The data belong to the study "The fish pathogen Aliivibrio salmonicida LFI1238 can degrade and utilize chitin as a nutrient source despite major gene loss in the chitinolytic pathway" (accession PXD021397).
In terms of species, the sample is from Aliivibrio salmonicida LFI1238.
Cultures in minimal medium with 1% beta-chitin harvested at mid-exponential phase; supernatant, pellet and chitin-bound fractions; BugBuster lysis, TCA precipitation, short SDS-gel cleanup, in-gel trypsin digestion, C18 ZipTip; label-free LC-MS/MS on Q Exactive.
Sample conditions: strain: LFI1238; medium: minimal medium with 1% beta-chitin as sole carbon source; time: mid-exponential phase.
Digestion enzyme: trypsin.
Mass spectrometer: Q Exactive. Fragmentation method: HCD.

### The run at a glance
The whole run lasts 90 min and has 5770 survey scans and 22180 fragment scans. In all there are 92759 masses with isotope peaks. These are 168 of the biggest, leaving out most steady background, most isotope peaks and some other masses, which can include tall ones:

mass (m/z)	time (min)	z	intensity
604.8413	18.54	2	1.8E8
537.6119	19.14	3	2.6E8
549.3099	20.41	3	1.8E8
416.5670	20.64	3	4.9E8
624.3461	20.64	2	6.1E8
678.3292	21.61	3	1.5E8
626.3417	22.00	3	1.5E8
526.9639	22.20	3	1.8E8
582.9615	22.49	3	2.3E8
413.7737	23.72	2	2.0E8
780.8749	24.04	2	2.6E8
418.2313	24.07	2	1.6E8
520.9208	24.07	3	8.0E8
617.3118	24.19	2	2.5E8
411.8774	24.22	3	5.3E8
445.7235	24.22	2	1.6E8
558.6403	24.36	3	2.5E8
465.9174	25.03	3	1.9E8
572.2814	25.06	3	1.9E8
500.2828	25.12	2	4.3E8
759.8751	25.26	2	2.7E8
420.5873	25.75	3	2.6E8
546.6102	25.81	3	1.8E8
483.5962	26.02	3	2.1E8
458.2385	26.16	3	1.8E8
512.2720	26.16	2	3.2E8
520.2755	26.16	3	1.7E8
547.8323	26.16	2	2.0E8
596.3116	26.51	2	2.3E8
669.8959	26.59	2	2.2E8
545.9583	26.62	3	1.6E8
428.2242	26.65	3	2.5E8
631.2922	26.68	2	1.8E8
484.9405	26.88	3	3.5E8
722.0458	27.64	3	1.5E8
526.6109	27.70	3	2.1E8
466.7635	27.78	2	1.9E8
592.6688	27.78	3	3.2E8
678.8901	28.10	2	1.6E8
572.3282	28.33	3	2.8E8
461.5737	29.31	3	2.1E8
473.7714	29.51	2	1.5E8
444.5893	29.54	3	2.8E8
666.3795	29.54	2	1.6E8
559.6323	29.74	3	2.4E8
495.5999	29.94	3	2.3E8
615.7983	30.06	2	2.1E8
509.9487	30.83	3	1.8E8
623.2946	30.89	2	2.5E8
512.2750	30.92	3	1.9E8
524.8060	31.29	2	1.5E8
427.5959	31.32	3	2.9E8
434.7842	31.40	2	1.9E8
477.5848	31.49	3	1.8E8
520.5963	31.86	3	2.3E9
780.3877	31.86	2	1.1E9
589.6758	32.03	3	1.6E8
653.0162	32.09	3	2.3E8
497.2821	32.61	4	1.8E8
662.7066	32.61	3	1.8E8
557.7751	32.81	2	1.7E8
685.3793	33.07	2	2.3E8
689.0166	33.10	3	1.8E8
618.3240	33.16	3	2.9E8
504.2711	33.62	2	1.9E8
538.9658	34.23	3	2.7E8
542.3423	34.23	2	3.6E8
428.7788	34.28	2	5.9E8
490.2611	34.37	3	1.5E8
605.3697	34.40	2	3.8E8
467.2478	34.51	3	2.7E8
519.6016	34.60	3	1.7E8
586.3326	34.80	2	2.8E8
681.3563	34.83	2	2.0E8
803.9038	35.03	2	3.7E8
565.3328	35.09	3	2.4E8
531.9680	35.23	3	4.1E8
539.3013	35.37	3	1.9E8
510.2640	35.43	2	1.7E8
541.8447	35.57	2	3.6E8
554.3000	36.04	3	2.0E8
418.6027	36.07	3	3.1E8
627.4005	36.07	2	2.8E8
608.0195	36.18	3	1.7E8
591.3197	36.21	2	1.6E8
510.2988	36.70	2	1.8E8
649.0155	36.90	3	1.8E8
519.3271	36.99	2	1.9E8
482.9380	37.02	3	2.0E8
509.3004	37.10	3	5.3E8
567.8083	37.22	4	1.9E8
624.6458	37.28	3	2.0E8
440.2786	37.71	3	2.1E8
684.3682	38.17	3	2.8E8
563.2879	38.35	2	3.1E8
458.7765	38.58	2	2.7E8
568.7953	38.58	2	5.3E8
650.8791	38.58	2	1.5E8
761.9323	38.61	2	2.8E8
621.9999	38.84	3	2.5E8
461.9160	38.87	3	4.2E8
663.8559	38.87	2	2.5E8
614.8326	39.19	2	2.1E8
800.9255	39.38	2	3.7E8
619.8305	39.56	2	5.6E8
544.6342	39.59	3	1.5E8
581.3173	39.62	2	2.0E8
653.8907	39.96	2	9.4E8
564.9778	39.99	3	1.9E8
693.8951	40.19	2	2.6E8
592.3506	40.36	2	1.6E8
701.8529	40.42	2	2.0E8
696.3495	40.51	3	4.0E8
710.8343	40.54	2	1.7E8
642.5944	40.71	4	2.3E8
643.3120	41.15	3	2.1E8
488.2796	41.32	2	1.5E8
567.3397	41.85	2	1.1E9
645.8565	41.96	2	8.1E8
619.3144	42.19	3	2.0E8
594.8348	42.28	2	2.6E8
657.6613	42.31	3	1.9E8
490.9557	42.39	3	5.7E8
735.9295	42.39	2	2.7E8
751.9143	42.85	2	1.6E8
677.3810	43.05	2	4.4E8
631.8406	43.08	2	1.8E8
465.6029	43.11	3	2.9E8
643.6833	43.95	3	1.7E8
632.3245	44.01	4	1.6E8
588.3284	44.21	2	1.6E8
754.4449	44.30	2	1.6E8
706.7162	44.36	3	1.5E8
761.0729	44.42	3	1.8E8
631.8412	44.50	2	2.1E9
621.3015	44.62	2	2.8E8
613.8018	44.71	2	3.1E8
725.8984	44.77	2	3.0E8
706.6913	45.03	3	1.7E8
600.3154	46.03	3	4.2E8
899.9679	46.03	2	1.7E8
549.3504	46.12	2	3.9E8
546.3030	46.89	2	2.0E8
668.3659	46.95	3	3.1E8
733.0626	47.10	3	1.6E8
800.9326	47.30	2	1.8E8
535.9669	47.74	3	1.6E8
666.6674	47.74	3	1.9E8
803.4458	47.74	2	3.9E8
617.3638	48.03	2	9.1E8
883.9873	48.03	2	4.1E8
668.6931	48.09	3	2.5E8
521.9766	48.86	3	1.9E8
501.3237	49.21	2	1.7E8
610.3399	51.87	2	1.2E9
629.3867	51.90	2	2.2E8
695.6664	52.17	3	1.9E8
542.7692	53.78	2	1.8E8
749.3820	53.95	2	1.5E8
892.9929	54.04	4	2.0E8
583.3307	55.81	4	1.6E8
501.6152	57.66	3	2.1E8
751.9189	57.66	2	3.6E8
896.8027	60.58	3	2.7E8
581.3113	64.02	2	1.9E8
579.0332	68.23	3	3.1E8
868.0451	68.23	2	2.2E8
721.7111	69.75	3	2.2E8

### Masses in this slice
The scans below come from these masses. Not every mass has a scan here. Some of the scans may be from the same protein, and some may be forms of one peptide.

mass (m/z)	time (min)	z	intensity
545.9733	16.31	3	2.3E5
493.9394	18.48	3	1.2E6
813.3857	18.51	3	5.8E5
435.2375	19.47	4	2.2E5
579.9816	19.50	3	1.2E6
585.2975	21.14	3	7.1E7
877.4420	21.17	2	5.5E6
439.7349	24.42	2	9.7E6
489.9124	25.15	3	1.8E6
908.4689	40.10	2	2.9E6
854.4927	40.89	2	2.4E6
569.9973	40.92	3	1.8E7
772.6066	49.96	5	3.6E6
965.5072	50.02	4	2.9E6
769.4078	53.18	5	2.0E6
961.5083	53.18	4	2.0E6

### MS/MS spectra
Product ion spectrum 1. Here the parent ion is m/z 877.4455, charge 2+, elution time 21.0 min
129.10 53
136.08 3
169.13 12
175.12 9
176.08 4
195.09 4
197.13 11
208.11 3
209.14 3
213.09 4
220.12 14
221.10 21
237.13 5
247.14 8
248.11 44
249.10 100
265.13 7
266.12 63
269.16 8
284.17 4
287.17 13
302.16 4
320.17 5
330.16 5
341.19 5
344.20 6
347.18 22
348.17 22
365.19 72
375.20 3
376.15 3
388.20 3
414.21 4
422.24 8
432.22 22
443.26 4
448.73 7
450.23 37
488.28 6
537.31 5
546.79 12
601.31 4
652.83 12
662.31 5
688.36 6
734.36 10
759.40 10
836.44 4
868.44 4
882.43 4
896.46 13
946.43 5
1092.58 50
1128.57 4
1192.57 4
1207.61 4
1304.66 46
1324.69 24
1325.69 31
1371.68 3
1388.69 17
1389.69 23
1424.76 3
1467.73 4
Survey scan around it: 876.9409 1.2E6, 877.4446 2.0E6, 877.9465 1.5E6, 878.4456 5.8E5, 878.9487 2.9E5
Fragment ions: y1 (175.12); y3 (375.20); y4 (488.28); y6 (688.36); y7 (759.40); y8 (896.46); y8++ (448.73); y10 (1092.58); y10++ (546.79); y11 (1207.61); y12 (1304.66); y12++ (652.83); y13 (1467.73); y13++ (734.36); b3 (287.17); b4 (450.23); b6 (662.31); b3-H2O (269.16); b4-H2O (432.22); a4 (422.24); precursor-H2O++ (868.44); internal-YPD (376.15); imm(Y) (136.08)
Putative IDs: {"GTKYPDPVHAAEIAER": "99%"}
Looks chimeric with: QHVPVFVTEDM[Oxidation]IGHK/2 at m/z 876.94, with b2 (266.12); y2 (284.17); y3 (341.19); b3 (365.19); y5 (601.31); y8 (946.43); y10 (1192.57); y12 (1388.69)

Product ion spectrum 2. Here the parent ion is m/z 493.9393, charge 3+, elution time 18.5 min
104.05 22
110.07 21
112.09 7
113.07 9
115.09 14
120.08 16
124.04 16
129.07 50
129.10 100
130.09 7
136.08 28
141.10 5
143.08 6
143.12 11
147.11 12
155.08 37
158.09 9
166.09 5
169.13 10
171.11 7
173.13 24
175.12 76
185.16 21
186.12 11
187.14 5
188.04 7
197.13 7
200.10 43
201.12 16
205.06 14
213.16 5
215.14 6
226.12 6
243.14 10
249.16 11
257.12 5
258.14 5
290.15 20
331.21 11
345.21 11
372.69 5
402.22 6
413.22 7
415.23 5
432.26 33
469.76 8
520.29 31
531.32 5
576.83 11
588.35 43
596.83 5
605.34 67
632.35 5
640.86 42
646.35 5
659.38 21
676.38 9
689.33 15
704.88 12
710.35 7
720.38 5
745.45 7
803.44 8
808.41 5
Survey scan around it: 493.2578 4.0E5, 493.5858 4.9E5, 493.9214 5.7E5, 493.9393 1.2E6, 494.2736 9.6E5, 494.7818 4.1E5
Fragment ions: y1 (175.12); y2 (290.15); y6++ (413.22); y7++ (469.76); y8++ (520.29); y9++ (576.83); y10++ (605.34); y11++ (640.86); y12++ (676.38); y13++ (704.88); b2 (129.07); b3 (200.10); y1-NH3 (158.09); y6-NH3 (808.41); y10-NH3++ (596.83); y11-NH3++ (632.35); internal-GAAG (257.12); imm(H) (110.07); imm(R-NH3) (112.09)
Putative IDs: {"AGAAGITIHLREDR": "99%"}
Looks chimeric with: GM[Oxidation]IKDQMAGVTGVR/3 at m/z 493.59, with b2 (205.06); y3 (331.21); y4 (432.26); y5 (531.32); y6 (588.35); y7 (659.38); b6 (689.33)

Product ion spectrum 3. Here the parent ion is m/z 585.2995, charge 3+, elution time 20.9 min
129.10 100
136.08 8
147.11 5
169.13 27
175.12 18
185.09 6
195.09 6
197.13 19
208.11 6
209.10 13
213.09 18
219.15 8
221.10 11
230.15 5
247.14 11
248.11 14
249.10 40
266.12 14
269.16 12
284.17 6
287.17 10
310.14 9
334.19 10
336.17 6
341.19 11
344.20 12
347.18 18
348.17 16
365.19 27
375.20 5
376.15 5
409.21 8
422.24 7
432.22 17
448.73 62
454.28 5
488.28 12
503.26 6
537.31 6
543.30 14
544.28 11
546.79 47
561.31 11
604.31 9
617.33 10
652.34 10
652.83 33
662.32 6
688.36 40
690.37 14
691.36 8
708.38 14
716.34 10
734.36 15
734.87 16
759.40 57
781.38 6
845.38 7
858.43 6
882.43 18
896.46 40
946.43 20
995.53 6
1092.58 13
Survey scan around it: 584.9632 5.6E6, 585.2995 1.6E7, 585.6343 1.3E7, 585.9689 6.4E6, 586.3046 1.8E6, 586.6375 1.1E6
The same neutral mass as scan 1, at another charge and at about the same time. The peaks in common include that scan's y6, y7, y8, y8++, y10, y10++, y12++ and y13++.
Fragment ions: y1 (175.12); y3 (375.20); y4 (488.28); y5 (617.33); y6 (688.36); y7 (759.40); y8 (896.46); y8++ (448.73); y9 (995.53); y10 (1092.58); y10++ (546.79); y11++ (604.31); y12++ (652.83); y13++ (734.36); b3 (287.17); b6 (662.32); b8 (858.43); b3-H2O (269.16); b4-H2O (432.22); b15-H2O++ (781.38); internal-PV-CO (169.13); internal-PD-CO (185.09); internal-PV (197.13); internal-HA (209.10); internal-PD (213.09); internal-TK (230.15); internal-PDP (310.14); internal-PVH (334.19); internal-YPD (376.15); internal-PDPV (409.21); imm(Y) (136.08); y13++ isotope (734.87)
Putative IDs: {"GTKYPDPVHAAEIAER": "99%"}
Looks chimeric with: QHVPVFVTEDM[Oxidation]IGHK/3 at m/z 584.96, with y1 (147.11); b2 (266.12); y2 (284.17); y3 (341.19); b3 (365.19); y4 (454.28); b5 (561.31); b6 (708.38); y6 (716.34); y7 (845.38); y8 (946.43)

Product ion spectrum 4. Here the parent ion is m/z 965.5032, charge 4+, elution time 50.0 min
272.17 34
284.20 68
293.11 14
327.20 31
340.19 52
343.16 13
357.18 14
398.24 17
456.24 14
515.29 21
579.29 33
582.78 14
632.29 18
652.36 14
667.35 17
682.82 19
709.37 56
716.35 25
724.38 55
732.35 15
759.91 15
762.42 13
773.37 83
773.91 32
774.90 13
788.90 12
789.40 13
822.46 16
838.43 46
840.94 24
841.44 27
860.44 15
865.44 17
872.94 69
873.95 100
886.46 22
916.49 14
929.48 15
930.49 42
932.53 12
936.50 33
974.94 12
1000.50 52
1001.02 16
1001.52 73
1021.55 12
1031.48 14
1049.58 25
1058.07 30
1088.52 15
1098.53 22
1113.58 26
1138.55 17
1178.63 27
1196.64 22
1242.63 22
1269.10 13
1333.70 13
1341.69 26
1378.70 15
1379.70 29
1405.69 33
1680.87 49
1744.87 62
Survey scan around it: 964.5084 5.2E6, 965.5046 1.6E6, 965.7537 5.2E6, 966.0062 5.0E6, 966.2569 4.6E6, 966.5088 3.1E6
Fragment ions: y5 (579.29); y6 (716.35); y7 (773.37); y8 (886.46); y9 (1000.50); y10 (1113.58); y11 (1242.63); y12 (1405.69); y15 (1744.87); y15++ (872.94); y16++ (929.48); b3 (284.20); b8 (762.42); b10 (932.53); b12 (1196.64); b13 (1333.70); b13++ (667.35); b14++ (724.38); b15++ (773.91); b16++ (838.43); b17++ (873.95); b18++ (930.49); b20++ (1001.52); b21++ (1058.07); y5-CH4SO (515.29); y6-CH4SO (652.36); y7-CH4SO (709.37); y8-CH4SO (822.46); y9-CH4SO (936.50); y10-CH4SO (1049.58); y12-CH4SO (1341.69); y15-CH4SO (1680.87); y15-CH4SO++ (840.94); b12-H2O (1178.63); b17-NH3++ (865.44); internal-YE (293.11); internal-IVN (327.20); internal-LPE (340.19); internal-NVE (343.16); internal-ELN (357.18); internal-IVNA (398.24); internal-PEIYE (632.29); y15-CH4SO++ isotope (841.44)
Putative IDs: {"GLIVNAGHGLTYHNVEAIAALPEIYELNIGHSIM[Oxidation]GR": "99%"}

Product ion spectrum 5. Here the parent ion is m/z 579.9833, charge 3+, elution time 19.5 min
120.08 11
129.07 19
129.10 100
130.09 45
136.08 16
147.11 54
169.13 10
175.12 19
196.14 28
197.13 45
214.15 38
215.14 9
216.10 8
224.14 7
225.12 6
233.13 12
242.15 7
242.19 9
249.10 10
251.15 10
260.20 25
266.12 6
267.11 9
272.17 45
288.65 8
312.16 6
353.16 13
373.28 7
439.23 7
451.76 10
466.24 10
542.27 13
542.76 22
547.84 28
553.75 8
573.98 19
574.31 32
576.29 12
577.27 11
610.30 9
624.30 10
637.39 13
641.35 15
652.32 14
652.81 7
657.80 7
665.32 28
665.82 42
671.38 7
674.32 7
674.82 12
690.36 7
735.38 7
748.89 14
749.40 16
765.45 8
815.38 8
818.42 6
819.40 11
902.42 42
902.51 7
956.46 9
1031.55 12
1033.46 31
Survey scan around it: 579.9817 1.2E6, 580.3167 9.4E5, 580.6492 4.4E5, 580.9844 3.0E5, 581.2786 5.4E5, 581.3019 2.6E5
Fragment ions: y1 (147.11); y2 (260.20); y3 (373.28); y5 (637.39); y6 (765.45); y7 (902.51); y7++ (451.76); y8 (1031.55); y10++ (641.35); y12++ (748.89); b2 (242.15); y1-H2O (129.10); y1-NH3 (130.09); y2-H2O (242.19); b2-H2O (224.14); b2-NH3 (225.12); b3-NH3 (312.16); b4-H2O (439.23); b5-H2O (576.29); b5-NH3 (577.27); b5-H2O++ (288.65); b6-NH3 (690.36); b7-H2O (818.42); b7-NH3 (819.40); b8-NH3 (956.46); b9-H2O++ (542.27); b9-NH3++ (542.76); b10-NH3++ (624.30); b11-H2O++ (674.32); b11-NH3++ (674.82); a2 (214.15); precursor-H2O+++ (573.98); precursor-NH3+++ (574.31); internal-TL-H2O (197.13); internal-TL (215.14); internal-SQ (216.10); internal-EH-H2O (249.10); internal-HI (251.15); internal-QH (266.12); internal-EH (267.11); internal-SQH (353.16); internal-ISQH (466.24); imm(Y) (136.08); y12++ isotope (749.40)
Putative IDs: {"QISQHIEHQYTLLK": "99%"}

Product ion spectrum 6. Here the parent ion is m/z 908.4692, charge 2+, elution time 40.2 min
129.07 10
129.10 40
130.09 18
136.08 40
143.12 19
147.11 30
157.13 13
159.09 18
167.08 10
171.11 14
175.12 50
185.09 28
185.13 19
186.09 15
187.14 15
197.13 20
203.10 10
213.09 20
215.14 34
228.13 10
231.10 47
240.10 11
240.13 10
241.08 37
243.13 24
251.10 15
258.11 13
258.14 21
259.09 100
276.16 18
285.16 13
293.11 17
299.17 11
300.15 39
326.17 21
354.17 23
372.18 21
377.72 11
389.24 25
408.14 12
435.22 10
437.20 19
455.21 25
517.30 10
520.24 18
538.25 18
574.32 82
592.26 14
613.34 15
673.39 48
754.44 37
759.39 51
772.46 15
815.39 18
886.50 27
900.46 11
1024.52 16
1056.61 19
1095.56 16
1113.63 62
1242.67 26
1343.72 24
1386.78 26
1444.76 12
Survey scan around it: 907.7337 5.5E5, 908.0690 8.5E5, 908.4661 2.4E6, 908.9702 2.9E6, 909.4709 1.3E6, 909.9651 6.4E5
Fragment ions: y1 (147.11); y2 (276.16); y3 (389.24); y4 (517.30); y5 (574.32); y6 (673.39); y7 (772.46); y8 (886.50); y10 (1056.61); y11 (1113.63); y12 (1242.67); y13 (1343.72); y14 (1444.76); b2 (259.09); b3 (372.18); y1-H2O (129.10); y1-NH3 (130.09); y2-H2O (258.14); b2-H2O (241.08); b3-H2O (354.17); b4-H2O (455.21); a2 (231.10); internal-GL-CO (143.12); internal-GL (171.11); internal-TT-H2O (185.09); internal-GQ (186.09); internal-LT-CO (187.14); internal-LT-H2O (197.13); internal-TT (203.10); internal-LT (215.14); internal-LN (228.13); internal-EL (243.13); internal-GLN (285.16); internal-GQL (299.17)
Putative IDs: {"EELTTEGGLNVVGQLEK": "99%"}

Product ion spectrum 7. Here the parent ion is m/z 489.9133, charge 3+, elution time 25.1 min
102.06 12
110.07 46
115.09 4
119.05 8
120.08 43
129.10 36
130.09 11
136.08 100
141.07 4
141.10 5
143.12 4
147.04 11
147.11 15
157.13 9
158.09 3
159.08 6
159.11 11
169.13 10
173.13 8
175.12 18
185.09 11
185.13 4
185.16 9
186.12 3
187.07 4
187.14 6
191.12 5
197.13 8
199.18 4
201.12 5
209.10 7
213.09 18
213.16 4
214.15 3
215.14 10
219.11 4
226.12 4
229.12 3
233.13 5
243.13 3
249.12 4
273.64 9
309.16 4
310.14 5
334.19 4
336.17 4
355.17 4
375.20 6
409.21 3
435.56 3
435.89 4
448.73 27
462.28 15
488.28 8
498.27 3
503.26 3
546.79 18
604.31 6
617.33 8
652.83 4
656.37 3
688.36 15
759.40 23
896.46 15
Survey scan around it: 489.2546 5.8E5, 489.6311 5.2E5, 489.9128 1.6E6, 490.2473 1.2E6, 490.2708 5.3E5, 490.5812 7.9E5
Relative to scan 1, the neutral mass is about 286.16 Da lighter. Recurring here: scan 1's y3, y4, y6, y7, y8, y8++, y10++ and y12++.
Fragment ions: y1 (175.12); y3 (375.20); y4 (488.28); y5 (617.33); y6 (688.36); y7 (759.40); y8 (896.46); y8++ (448.73); y9++ (498.27); y10++ (546.79); y11++ (604.31); y12++ (652.83); y12+++ (435.56); b6++ (355.17); y1-NH3 (158.09); a2 (233.13); internal-IA-CO (157.13); internal-PV-CO (169.13); internal-PD-CO (185.09); internal-IA (185.13); internal-PV (197.13); internal-HA (209.10); internal-PD (213.09); internal-EI-CO (215.14); internal-EI (243.13); internal-PDP (310.14); internal-PVH (334.19); internal-PDPV (409.21); imm(E) (102.06); imm(H) (110.07); imm(Y) (136.08); y12+++ isotope (435.89)
Putative IDs: {"YPDPVHAAEIAER": "99%"}

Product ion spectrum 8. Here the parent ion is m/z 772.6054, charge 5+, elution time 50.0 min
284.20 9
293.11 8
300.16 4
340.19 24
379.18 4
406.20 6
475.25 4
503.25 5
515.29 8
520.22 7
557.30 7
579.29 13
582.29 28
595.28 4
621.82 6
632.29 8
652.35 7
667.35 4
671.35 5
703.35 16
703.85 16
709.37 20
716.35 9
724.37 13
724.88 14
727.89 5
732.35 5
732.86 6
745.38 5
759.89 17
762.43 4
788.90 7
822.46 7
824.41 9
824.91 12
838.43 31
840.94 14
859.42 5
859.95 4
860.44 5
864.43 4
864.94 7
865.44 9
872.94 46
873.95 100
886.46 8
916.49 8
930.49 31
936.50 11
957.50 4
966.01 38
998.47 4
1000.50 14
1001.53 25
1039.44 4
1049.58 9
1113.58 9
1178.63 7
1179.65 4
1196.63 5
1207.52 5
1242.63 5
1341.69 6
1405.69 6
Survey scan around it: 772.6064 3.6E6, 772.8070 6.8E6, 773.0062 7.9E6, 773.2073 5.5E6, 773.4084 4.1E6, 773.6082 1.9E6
The same neutral mass as scan 4, in a different charge state and at about the same time. The peaks in common include that scan's y5, y6, y8, y9, y10, y11, y12 and y15++.
Fragment ions: y3 (379.18); y5 (579.29); y6 (716.35); y8 (886.46); y9 (1000.50); y10 (1113.58); y10++ (557.30); y11 (1242.63); y11++ (621.82); y12 (1405.69); y12++ (703.35); y13++ (759.89); y14++ (824.41); y15++ (872.94); y15+++ (582.29); b3 (284.20); b8 (762.43); b12 (1196.63); b13++ (667.35); b14++ (724.37); b16++ (838.43); b17++ (873.95); b18++ (930.49); b19++ (966.01); b20++ (1001.53); y5-CH4SO (515.29); y6-CH4SO (652.35); y7-CH4SO (709.37); y8-CH4SO (822.46); y9-CH4SO (936.50); y10-CH4SO (1049.58); y12-CH4SO (1341.69); y12-CH4SO++ (671.35); y13-CH4SO++ (727.89); y15-CH4SO++ (840.94); y15-NH3++ (864.43); b12-H2O (1178.63); b17-H2O++ (864.94); b17-NH3++ (865.44); b19-NH3++ (957.50); internal-YE (293.11); internal-VEA (300.16); internal-LPE (340.19); internal-EIY (406.20); internal-PEIY (503.25); internal-PEIYE (632.29); internal-PEIYEL (745.38); y12++ isotope (703.85); b14++ isotope (724.88); y14++ isotope (824.91)
Putative IDs: {"GLIVNAGHGLTYHNVEAIAALPEIYELNIGHSIM[Oxidation]GR": "99%"}

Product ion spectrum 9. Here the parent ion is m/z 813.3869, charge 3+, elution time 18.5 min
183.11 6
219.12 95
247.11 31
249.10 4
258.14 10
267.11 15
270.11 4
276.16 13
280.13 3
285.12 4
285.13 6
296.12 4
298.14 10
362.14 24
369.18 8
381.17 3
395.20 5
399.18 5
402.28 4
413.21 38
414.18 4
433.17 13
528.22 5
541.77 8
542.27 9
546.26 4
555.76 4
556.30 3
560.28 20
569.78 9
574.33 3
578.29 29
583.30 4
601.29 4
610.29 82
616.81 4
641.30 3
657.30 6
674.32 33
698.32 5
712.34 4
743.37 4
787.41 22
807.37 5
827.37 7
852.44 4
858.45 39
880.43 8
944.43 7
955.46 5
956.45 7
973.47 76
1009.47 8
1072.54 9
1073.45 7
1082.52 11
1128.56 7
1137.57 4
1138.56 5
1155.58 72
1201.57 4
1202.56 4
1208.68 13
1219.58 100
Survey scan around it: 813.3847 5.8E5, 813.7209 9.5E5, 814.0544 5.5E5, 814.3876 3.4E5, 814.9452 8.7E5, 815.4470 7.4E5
Fragment ions: -
Putative IDs: no reliable match

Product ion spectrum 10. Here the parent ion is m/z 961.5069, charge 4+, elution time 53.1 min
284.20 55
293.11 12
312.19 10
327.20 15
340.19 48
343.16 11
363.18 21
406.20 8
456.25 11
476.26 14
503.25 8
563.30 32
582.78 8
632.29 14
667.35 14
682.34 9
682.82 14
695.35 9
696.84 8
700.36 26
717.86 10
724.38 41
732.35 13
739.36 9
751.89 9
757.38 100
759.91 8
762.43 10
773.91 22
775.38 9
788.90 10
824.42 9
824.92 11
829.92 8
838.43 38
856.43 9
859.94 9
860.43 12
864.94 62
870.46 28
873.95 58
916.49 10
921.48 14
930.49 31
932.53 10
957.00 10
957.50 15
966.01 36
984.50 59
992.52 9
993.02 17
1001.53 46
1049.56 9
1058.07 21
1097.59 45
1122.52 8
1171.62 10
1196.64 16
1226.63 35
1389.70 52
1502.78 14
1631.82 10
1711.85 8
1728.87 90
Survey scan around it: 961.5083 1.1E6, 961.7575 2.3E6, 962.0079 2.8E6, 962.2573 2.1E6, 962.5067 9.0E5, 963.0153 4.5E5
Relative to scan 4, the neutral mass is about 15.99 Da lighter. Recurring here: that scan's b13++, b14++, b15++, b16++, b17++, b18++, b20++ and b21++. Moved by the same mass: scan 4's y5 to 563.30, y6 to 700.36, y7 to 757.38, y8 to 870.46, y9 to 984.50.
Fragment ions: y3 (363.18); y4 (476.26); y5 (563.30); y6 (700.36); y7 (757.38); y8 (870.46); y9 (984.50); y10 (1097.59); y11 (1226.63); y12 (1389.70); y12++ (695.35); y13 (1502.78); y13++ (751.89); y14 (1631.82); y15 (1728.87); y15++ (864.94); y16++ (921.48); y17++ (957.00); y18++ (992.52); b3 (284.20); b8 (762.43); b10 (932.53); b12 (1196.64); b13++ (667.35); b14++ (724.38); b15++ (773.91); b16++ (838.43); b17++ (873.95); b18++ (930.49); b19++ (966.01); b20++ (1001.53); b21++ (1058.07); y6-H2O (682.34); y7-H2O (739.36); y15-NH3 (1711.85); y15-NH3++ (856.43); b16-NH3++ (829.92); b19-NH3++ (957.50); b20-NH3++ (993.02); b21-NH3++ (1049.56); internal-YE (293.11); internal-IVN (327.20); internal-LPE (340.19); internal-NVE (343.16); internal-EIY (406.20); internal-PEIY (503.25); internal-PEIYE (632.29)
Putative IDs: {"GLIVNAGHGLTYHNVEAIAALPEIYELNIGHSIMGR": "99%"}

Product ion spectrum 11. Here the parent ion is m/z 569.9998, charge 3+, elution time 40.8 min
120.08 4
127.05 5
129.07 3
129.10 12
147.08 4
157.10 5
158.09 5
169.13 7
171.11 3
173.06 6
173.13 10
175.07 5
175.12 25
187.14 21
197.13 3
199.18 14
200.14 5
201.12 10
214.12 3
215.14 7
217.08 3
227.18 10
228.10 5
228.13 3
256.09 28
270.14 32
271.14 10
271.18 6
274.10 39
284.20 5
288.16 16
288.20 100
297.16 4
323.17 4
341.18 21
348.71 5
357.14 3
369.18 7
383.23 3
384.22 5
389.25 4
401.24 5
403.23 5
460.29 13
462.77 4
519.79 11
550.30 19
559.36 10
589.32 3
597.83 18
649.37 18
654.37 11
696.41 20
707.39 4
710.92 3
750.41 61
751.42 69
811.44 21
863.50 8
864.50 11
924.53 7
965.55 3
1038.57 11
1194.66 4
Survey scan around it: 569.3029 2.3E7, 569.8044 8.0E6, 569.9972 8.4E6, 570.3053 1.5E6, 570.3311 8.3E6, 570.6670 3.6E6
Fragment ions: y1 (175.12); y2 (288.20); y3 (389.25); y4 (460.29); y5 (559.36); y6 (696.41); y6++ (348.71); y7 (811.44); y8 (924.53); y8++ (462.77); y9 (1038.57); y9++ (519.79); y11 (1194.66); y11++ (597.83); y12++ (654.37); y13++ (710.92); b2 (175.07); b3 (288.16); b4 (401.24); y1-NH3 (158.09); y2-NH3 (271.18); y11-NH3++ (589.32); b3-H2O (270.14); b4-H2O (383.23); a2 (147.08); internal-GV-CO (129.10); internal-GV (157.10); internal-LG (171.11); internal-SI-CO (173.13); internal-TL-CO (187.14); internal-TL-H2O (197.13); internal-IL-CO (199.18); internal-NI-CO (200.14); internal-SI (201.12); internal-VN (214.12); internal-TL (215.14); internal-IL (227.18); internal-NI (228.13); internal-GVN (271.14); internal-LLG (284.20); internal-LGVN (384.22)
Putative IDs: {"SSILLGVNIDHVATLR": "99%"}
Looks chimeric with: GDTITVFDLR/2 at m/z 568.80, with b2 (173.06); b3 (274.10); y3 (403.23); y4 (550.30); y5 (649.37); y6 (750.41); y7 (863.50)

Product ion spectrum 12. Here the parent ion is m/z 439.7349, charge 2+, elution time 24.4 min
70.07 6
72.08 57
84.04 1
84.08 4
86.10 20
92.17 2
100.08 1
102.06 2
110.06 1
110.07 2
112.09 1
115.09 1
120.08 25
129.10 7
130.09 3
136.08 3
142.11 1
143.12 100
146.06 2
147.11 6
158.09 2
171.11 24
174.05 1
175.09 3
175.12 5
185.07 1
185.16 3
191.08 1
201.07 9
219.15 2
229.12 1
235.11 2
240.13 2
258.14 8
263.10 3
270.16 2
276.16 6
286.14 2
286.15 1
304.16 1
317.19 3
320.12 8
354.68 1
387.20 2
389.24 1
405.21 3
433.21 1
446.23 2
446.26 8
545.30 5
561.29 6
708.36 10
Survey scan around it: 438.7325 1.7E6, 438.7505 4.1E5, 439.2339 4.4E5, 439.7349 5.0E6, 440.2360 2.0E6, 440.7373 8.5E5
Fragment ions: y1 (147.11); y2 (276.16); y3 (389.24); y4 (446.26); y5 (561.29); y6 (708.36); y6++ (354.68); b2 (171.11); b4 (433.21); y1-H2O (129.10); y1-NH3 (130.09); y2-H2O (258.14); a2 (143.12); a4 (405.21); internal-FD-CO (235.11); internal-FD (263.10); internal-DGL (286.14); internal-FDG (320.12); imm(V) (72.08); imm(E-H2O) (84.04); imm(K-NH3) (84.08); imm(L/I) (86.10); imm(E) (102.06); imm(F) (120.08)
Putative IDs: {"AVFDGLEK": "99%"}

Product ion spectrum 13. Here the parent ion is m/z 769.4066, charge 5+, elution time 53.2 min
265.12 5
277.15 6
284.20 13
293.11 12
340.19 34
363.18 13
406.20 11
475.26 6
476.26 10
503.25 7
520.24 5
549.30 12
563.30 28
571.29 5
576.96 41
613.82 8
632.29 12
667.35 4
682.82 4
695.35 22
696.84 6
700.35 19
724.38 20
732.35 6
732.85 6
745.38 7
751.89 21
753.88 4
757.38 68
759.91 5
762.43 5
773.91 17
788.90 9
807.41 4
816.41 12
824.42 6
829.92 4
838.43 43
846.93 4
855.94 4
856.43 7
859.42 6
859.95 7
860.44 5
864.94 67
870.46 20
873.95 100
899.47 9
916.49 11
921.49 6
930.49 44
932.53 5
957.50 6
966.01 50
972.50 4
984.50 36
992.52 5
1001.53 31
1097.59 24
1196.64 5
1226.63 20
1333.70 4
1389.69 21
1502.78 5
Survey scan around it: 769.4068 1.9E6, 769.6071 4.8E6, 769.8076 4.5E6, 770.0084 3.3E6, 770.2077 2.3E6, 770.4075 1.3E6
Same neutral mass as scan 10, at another charge and at about the same time. Shared peaks include scan 10's y11, y12, y12++, y13, y13++, y15++, y16++ and y18++.
Fragment ions: y3 (363.18); y4 (476.26); y5 (563.30); y6 (700.35); y7 (757.38); y8 (870.46); y9 (984.50); y10 (1097.59); y10++ (549.30); y11 (1226.63); y11++ (613.82); y12 (1389.69); y12++ (695.35); y13 (1502.78); y13++ (751.89); y14++ (816.41); y15++ (864.94); y15+++ (576.96); y16++ (921.49); y18++ (992.52); b3 (284.20); b8 (762.43); b10 (932.53); b12 (1196.64); b13 (1333.70); b13++ (667.35); b14++ (724.38); b15++ (773.91); b16++ (838.43); b17++ (873.95); b18++ (930.49); b19++ (966.01); b20++ (1001.53); y14-H2O++ (807.41); y15-H2O++ (855.94); y15-NH3++ (856.43); b16-NH3++ (829.92); b19-NH3++ (957.50); internal-TY (265.12); internal-IY (277.15); internal-YE (293.11); internal-LPE (340.19); internal-EIY (406.20); internal-PEIY (503.25); internal-YELN (520.24); internal-PEIYE (632.29); internal-PEIYEL (745.38)
Putative IDs: {"GLIVNAGHGLTYHNVEAIAALPEIYELNIGHSIMGR": "99%"}

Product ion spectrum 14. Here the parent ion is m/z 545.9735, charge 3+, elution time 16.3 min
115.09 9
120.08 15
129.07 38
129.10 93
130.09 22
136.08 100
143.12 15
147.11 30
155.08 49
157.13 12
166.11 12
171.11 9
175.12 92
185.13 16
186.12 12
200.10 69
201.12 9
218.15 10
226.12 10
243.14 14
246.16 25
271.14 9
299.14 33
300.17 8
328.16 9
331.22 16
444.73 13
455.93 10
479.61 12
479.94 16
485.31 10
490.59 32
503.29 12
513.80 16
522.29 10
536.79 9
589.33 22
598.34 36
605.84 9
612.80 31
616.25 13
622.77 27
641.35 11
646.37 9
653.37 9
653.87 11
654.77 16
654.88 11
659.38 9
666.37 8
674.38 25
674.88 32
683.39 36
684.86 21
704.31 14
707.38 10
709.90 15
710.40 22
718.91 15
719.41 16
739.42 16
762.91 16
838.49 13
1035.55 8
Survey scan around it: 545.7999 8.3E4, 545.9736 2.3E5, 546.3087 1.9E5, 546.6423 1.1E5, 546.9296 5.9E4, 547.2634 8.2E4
Against scan 2, this peptide measures about 156.10 Da heavier. Recurring here: scan 2's b2, b3 and y1. Shifted by that mass, divided by the ion's charge: that scan's y8++ to 598.34 (y9++ here), y9++ to 654.88 (y10++ here), y10++ to 683.39 (y11++ here), y11++ to 718.91 (y12++ here).
Fragment ions: y1 (175.12); y2 (331.22); y2++ (166.11); y9++ (598.34); y10++ (654.88); y11++ (683.39); y12++ (718.91); y12+++ (479.61); y13+++ (503.29); y14+++ (522.29); b2 (129.07); b3 (200.10); b4 (271.14); b5 (328.16); y9-H2O++ (589.33); y11-H2O++ (674.38); y11-NH3++ (674.88); y12-H2O++ (709.90); a4 (243.14); a5 (300.17); y12+++ isotope (479.94); y12-H2O++ isotope (710.40); y12++ isotope (719.41)
Putative IDs: {"AGAAGITIHLREDRR": "99%"}

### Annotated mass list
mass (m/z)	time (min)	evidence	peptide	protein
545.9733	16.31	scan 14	AGAAGITIHLREDRR	pdxJ
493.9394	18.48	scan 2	AGAAGITIHLREDR	pdxJ
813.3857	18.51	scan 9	unknown	-
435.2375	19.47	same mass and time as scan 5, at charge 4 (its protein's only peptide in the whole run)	QISQHIEHQYTLLK	Prepilin peptidase (B6EIG7) (rests on one peptide)
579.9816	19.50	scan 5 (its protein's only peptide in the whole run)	QISQHIEHQYTLLK	Prepilin peptidase (B6EIG7) (rests on one peptide)
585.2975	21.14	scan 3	GTKYPDPVHAAEIAER	pdxJ
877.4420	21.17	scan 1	GTKYPDPVHAAEIAER	pdxJ
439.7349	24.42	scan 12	AVFDGLEK	pdxJ
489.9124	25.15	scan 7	YPDPVHAAEIAER	pdxJ
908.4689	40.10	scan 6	EELTTEGGLNVVGQLEK	pdxJ
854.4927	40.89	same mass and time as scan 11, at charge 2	SSILLGVNIDHVATLR	pdxJ
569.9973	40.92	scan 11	SSILLGVNIDHVATLR	pdxJ
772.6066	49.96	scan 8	GLIVNAGHGLTYHNVEAIAALPEIYELNIGHSIM[Oxidation]GR	pdxJ
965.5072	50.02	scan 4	GLIVNAGHGLTYHNVEAIAALPEIYELNIGHSIM[Oxidation]GR	pdxJ
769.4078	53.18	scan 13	GLIVNAGHGLTYHNVEAIAALPEIYELNIGHSIMGR	pdxJ
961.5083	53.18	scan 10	GLIVNAGHGLTYHNVEAIAALPEIYELNIGHSIMGR	pdxJ

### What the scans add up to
- Scans 1, 2, 3, 4, 6, 7, 8, 10, 11, 12, 13 and 14: 8 peptides of Pyridoxine 5'-phosphate synthase (pdxJ, B6EKM6). These scans cover residues 2-17, 21-51, 99-115 and 186-229 of its 243 residues.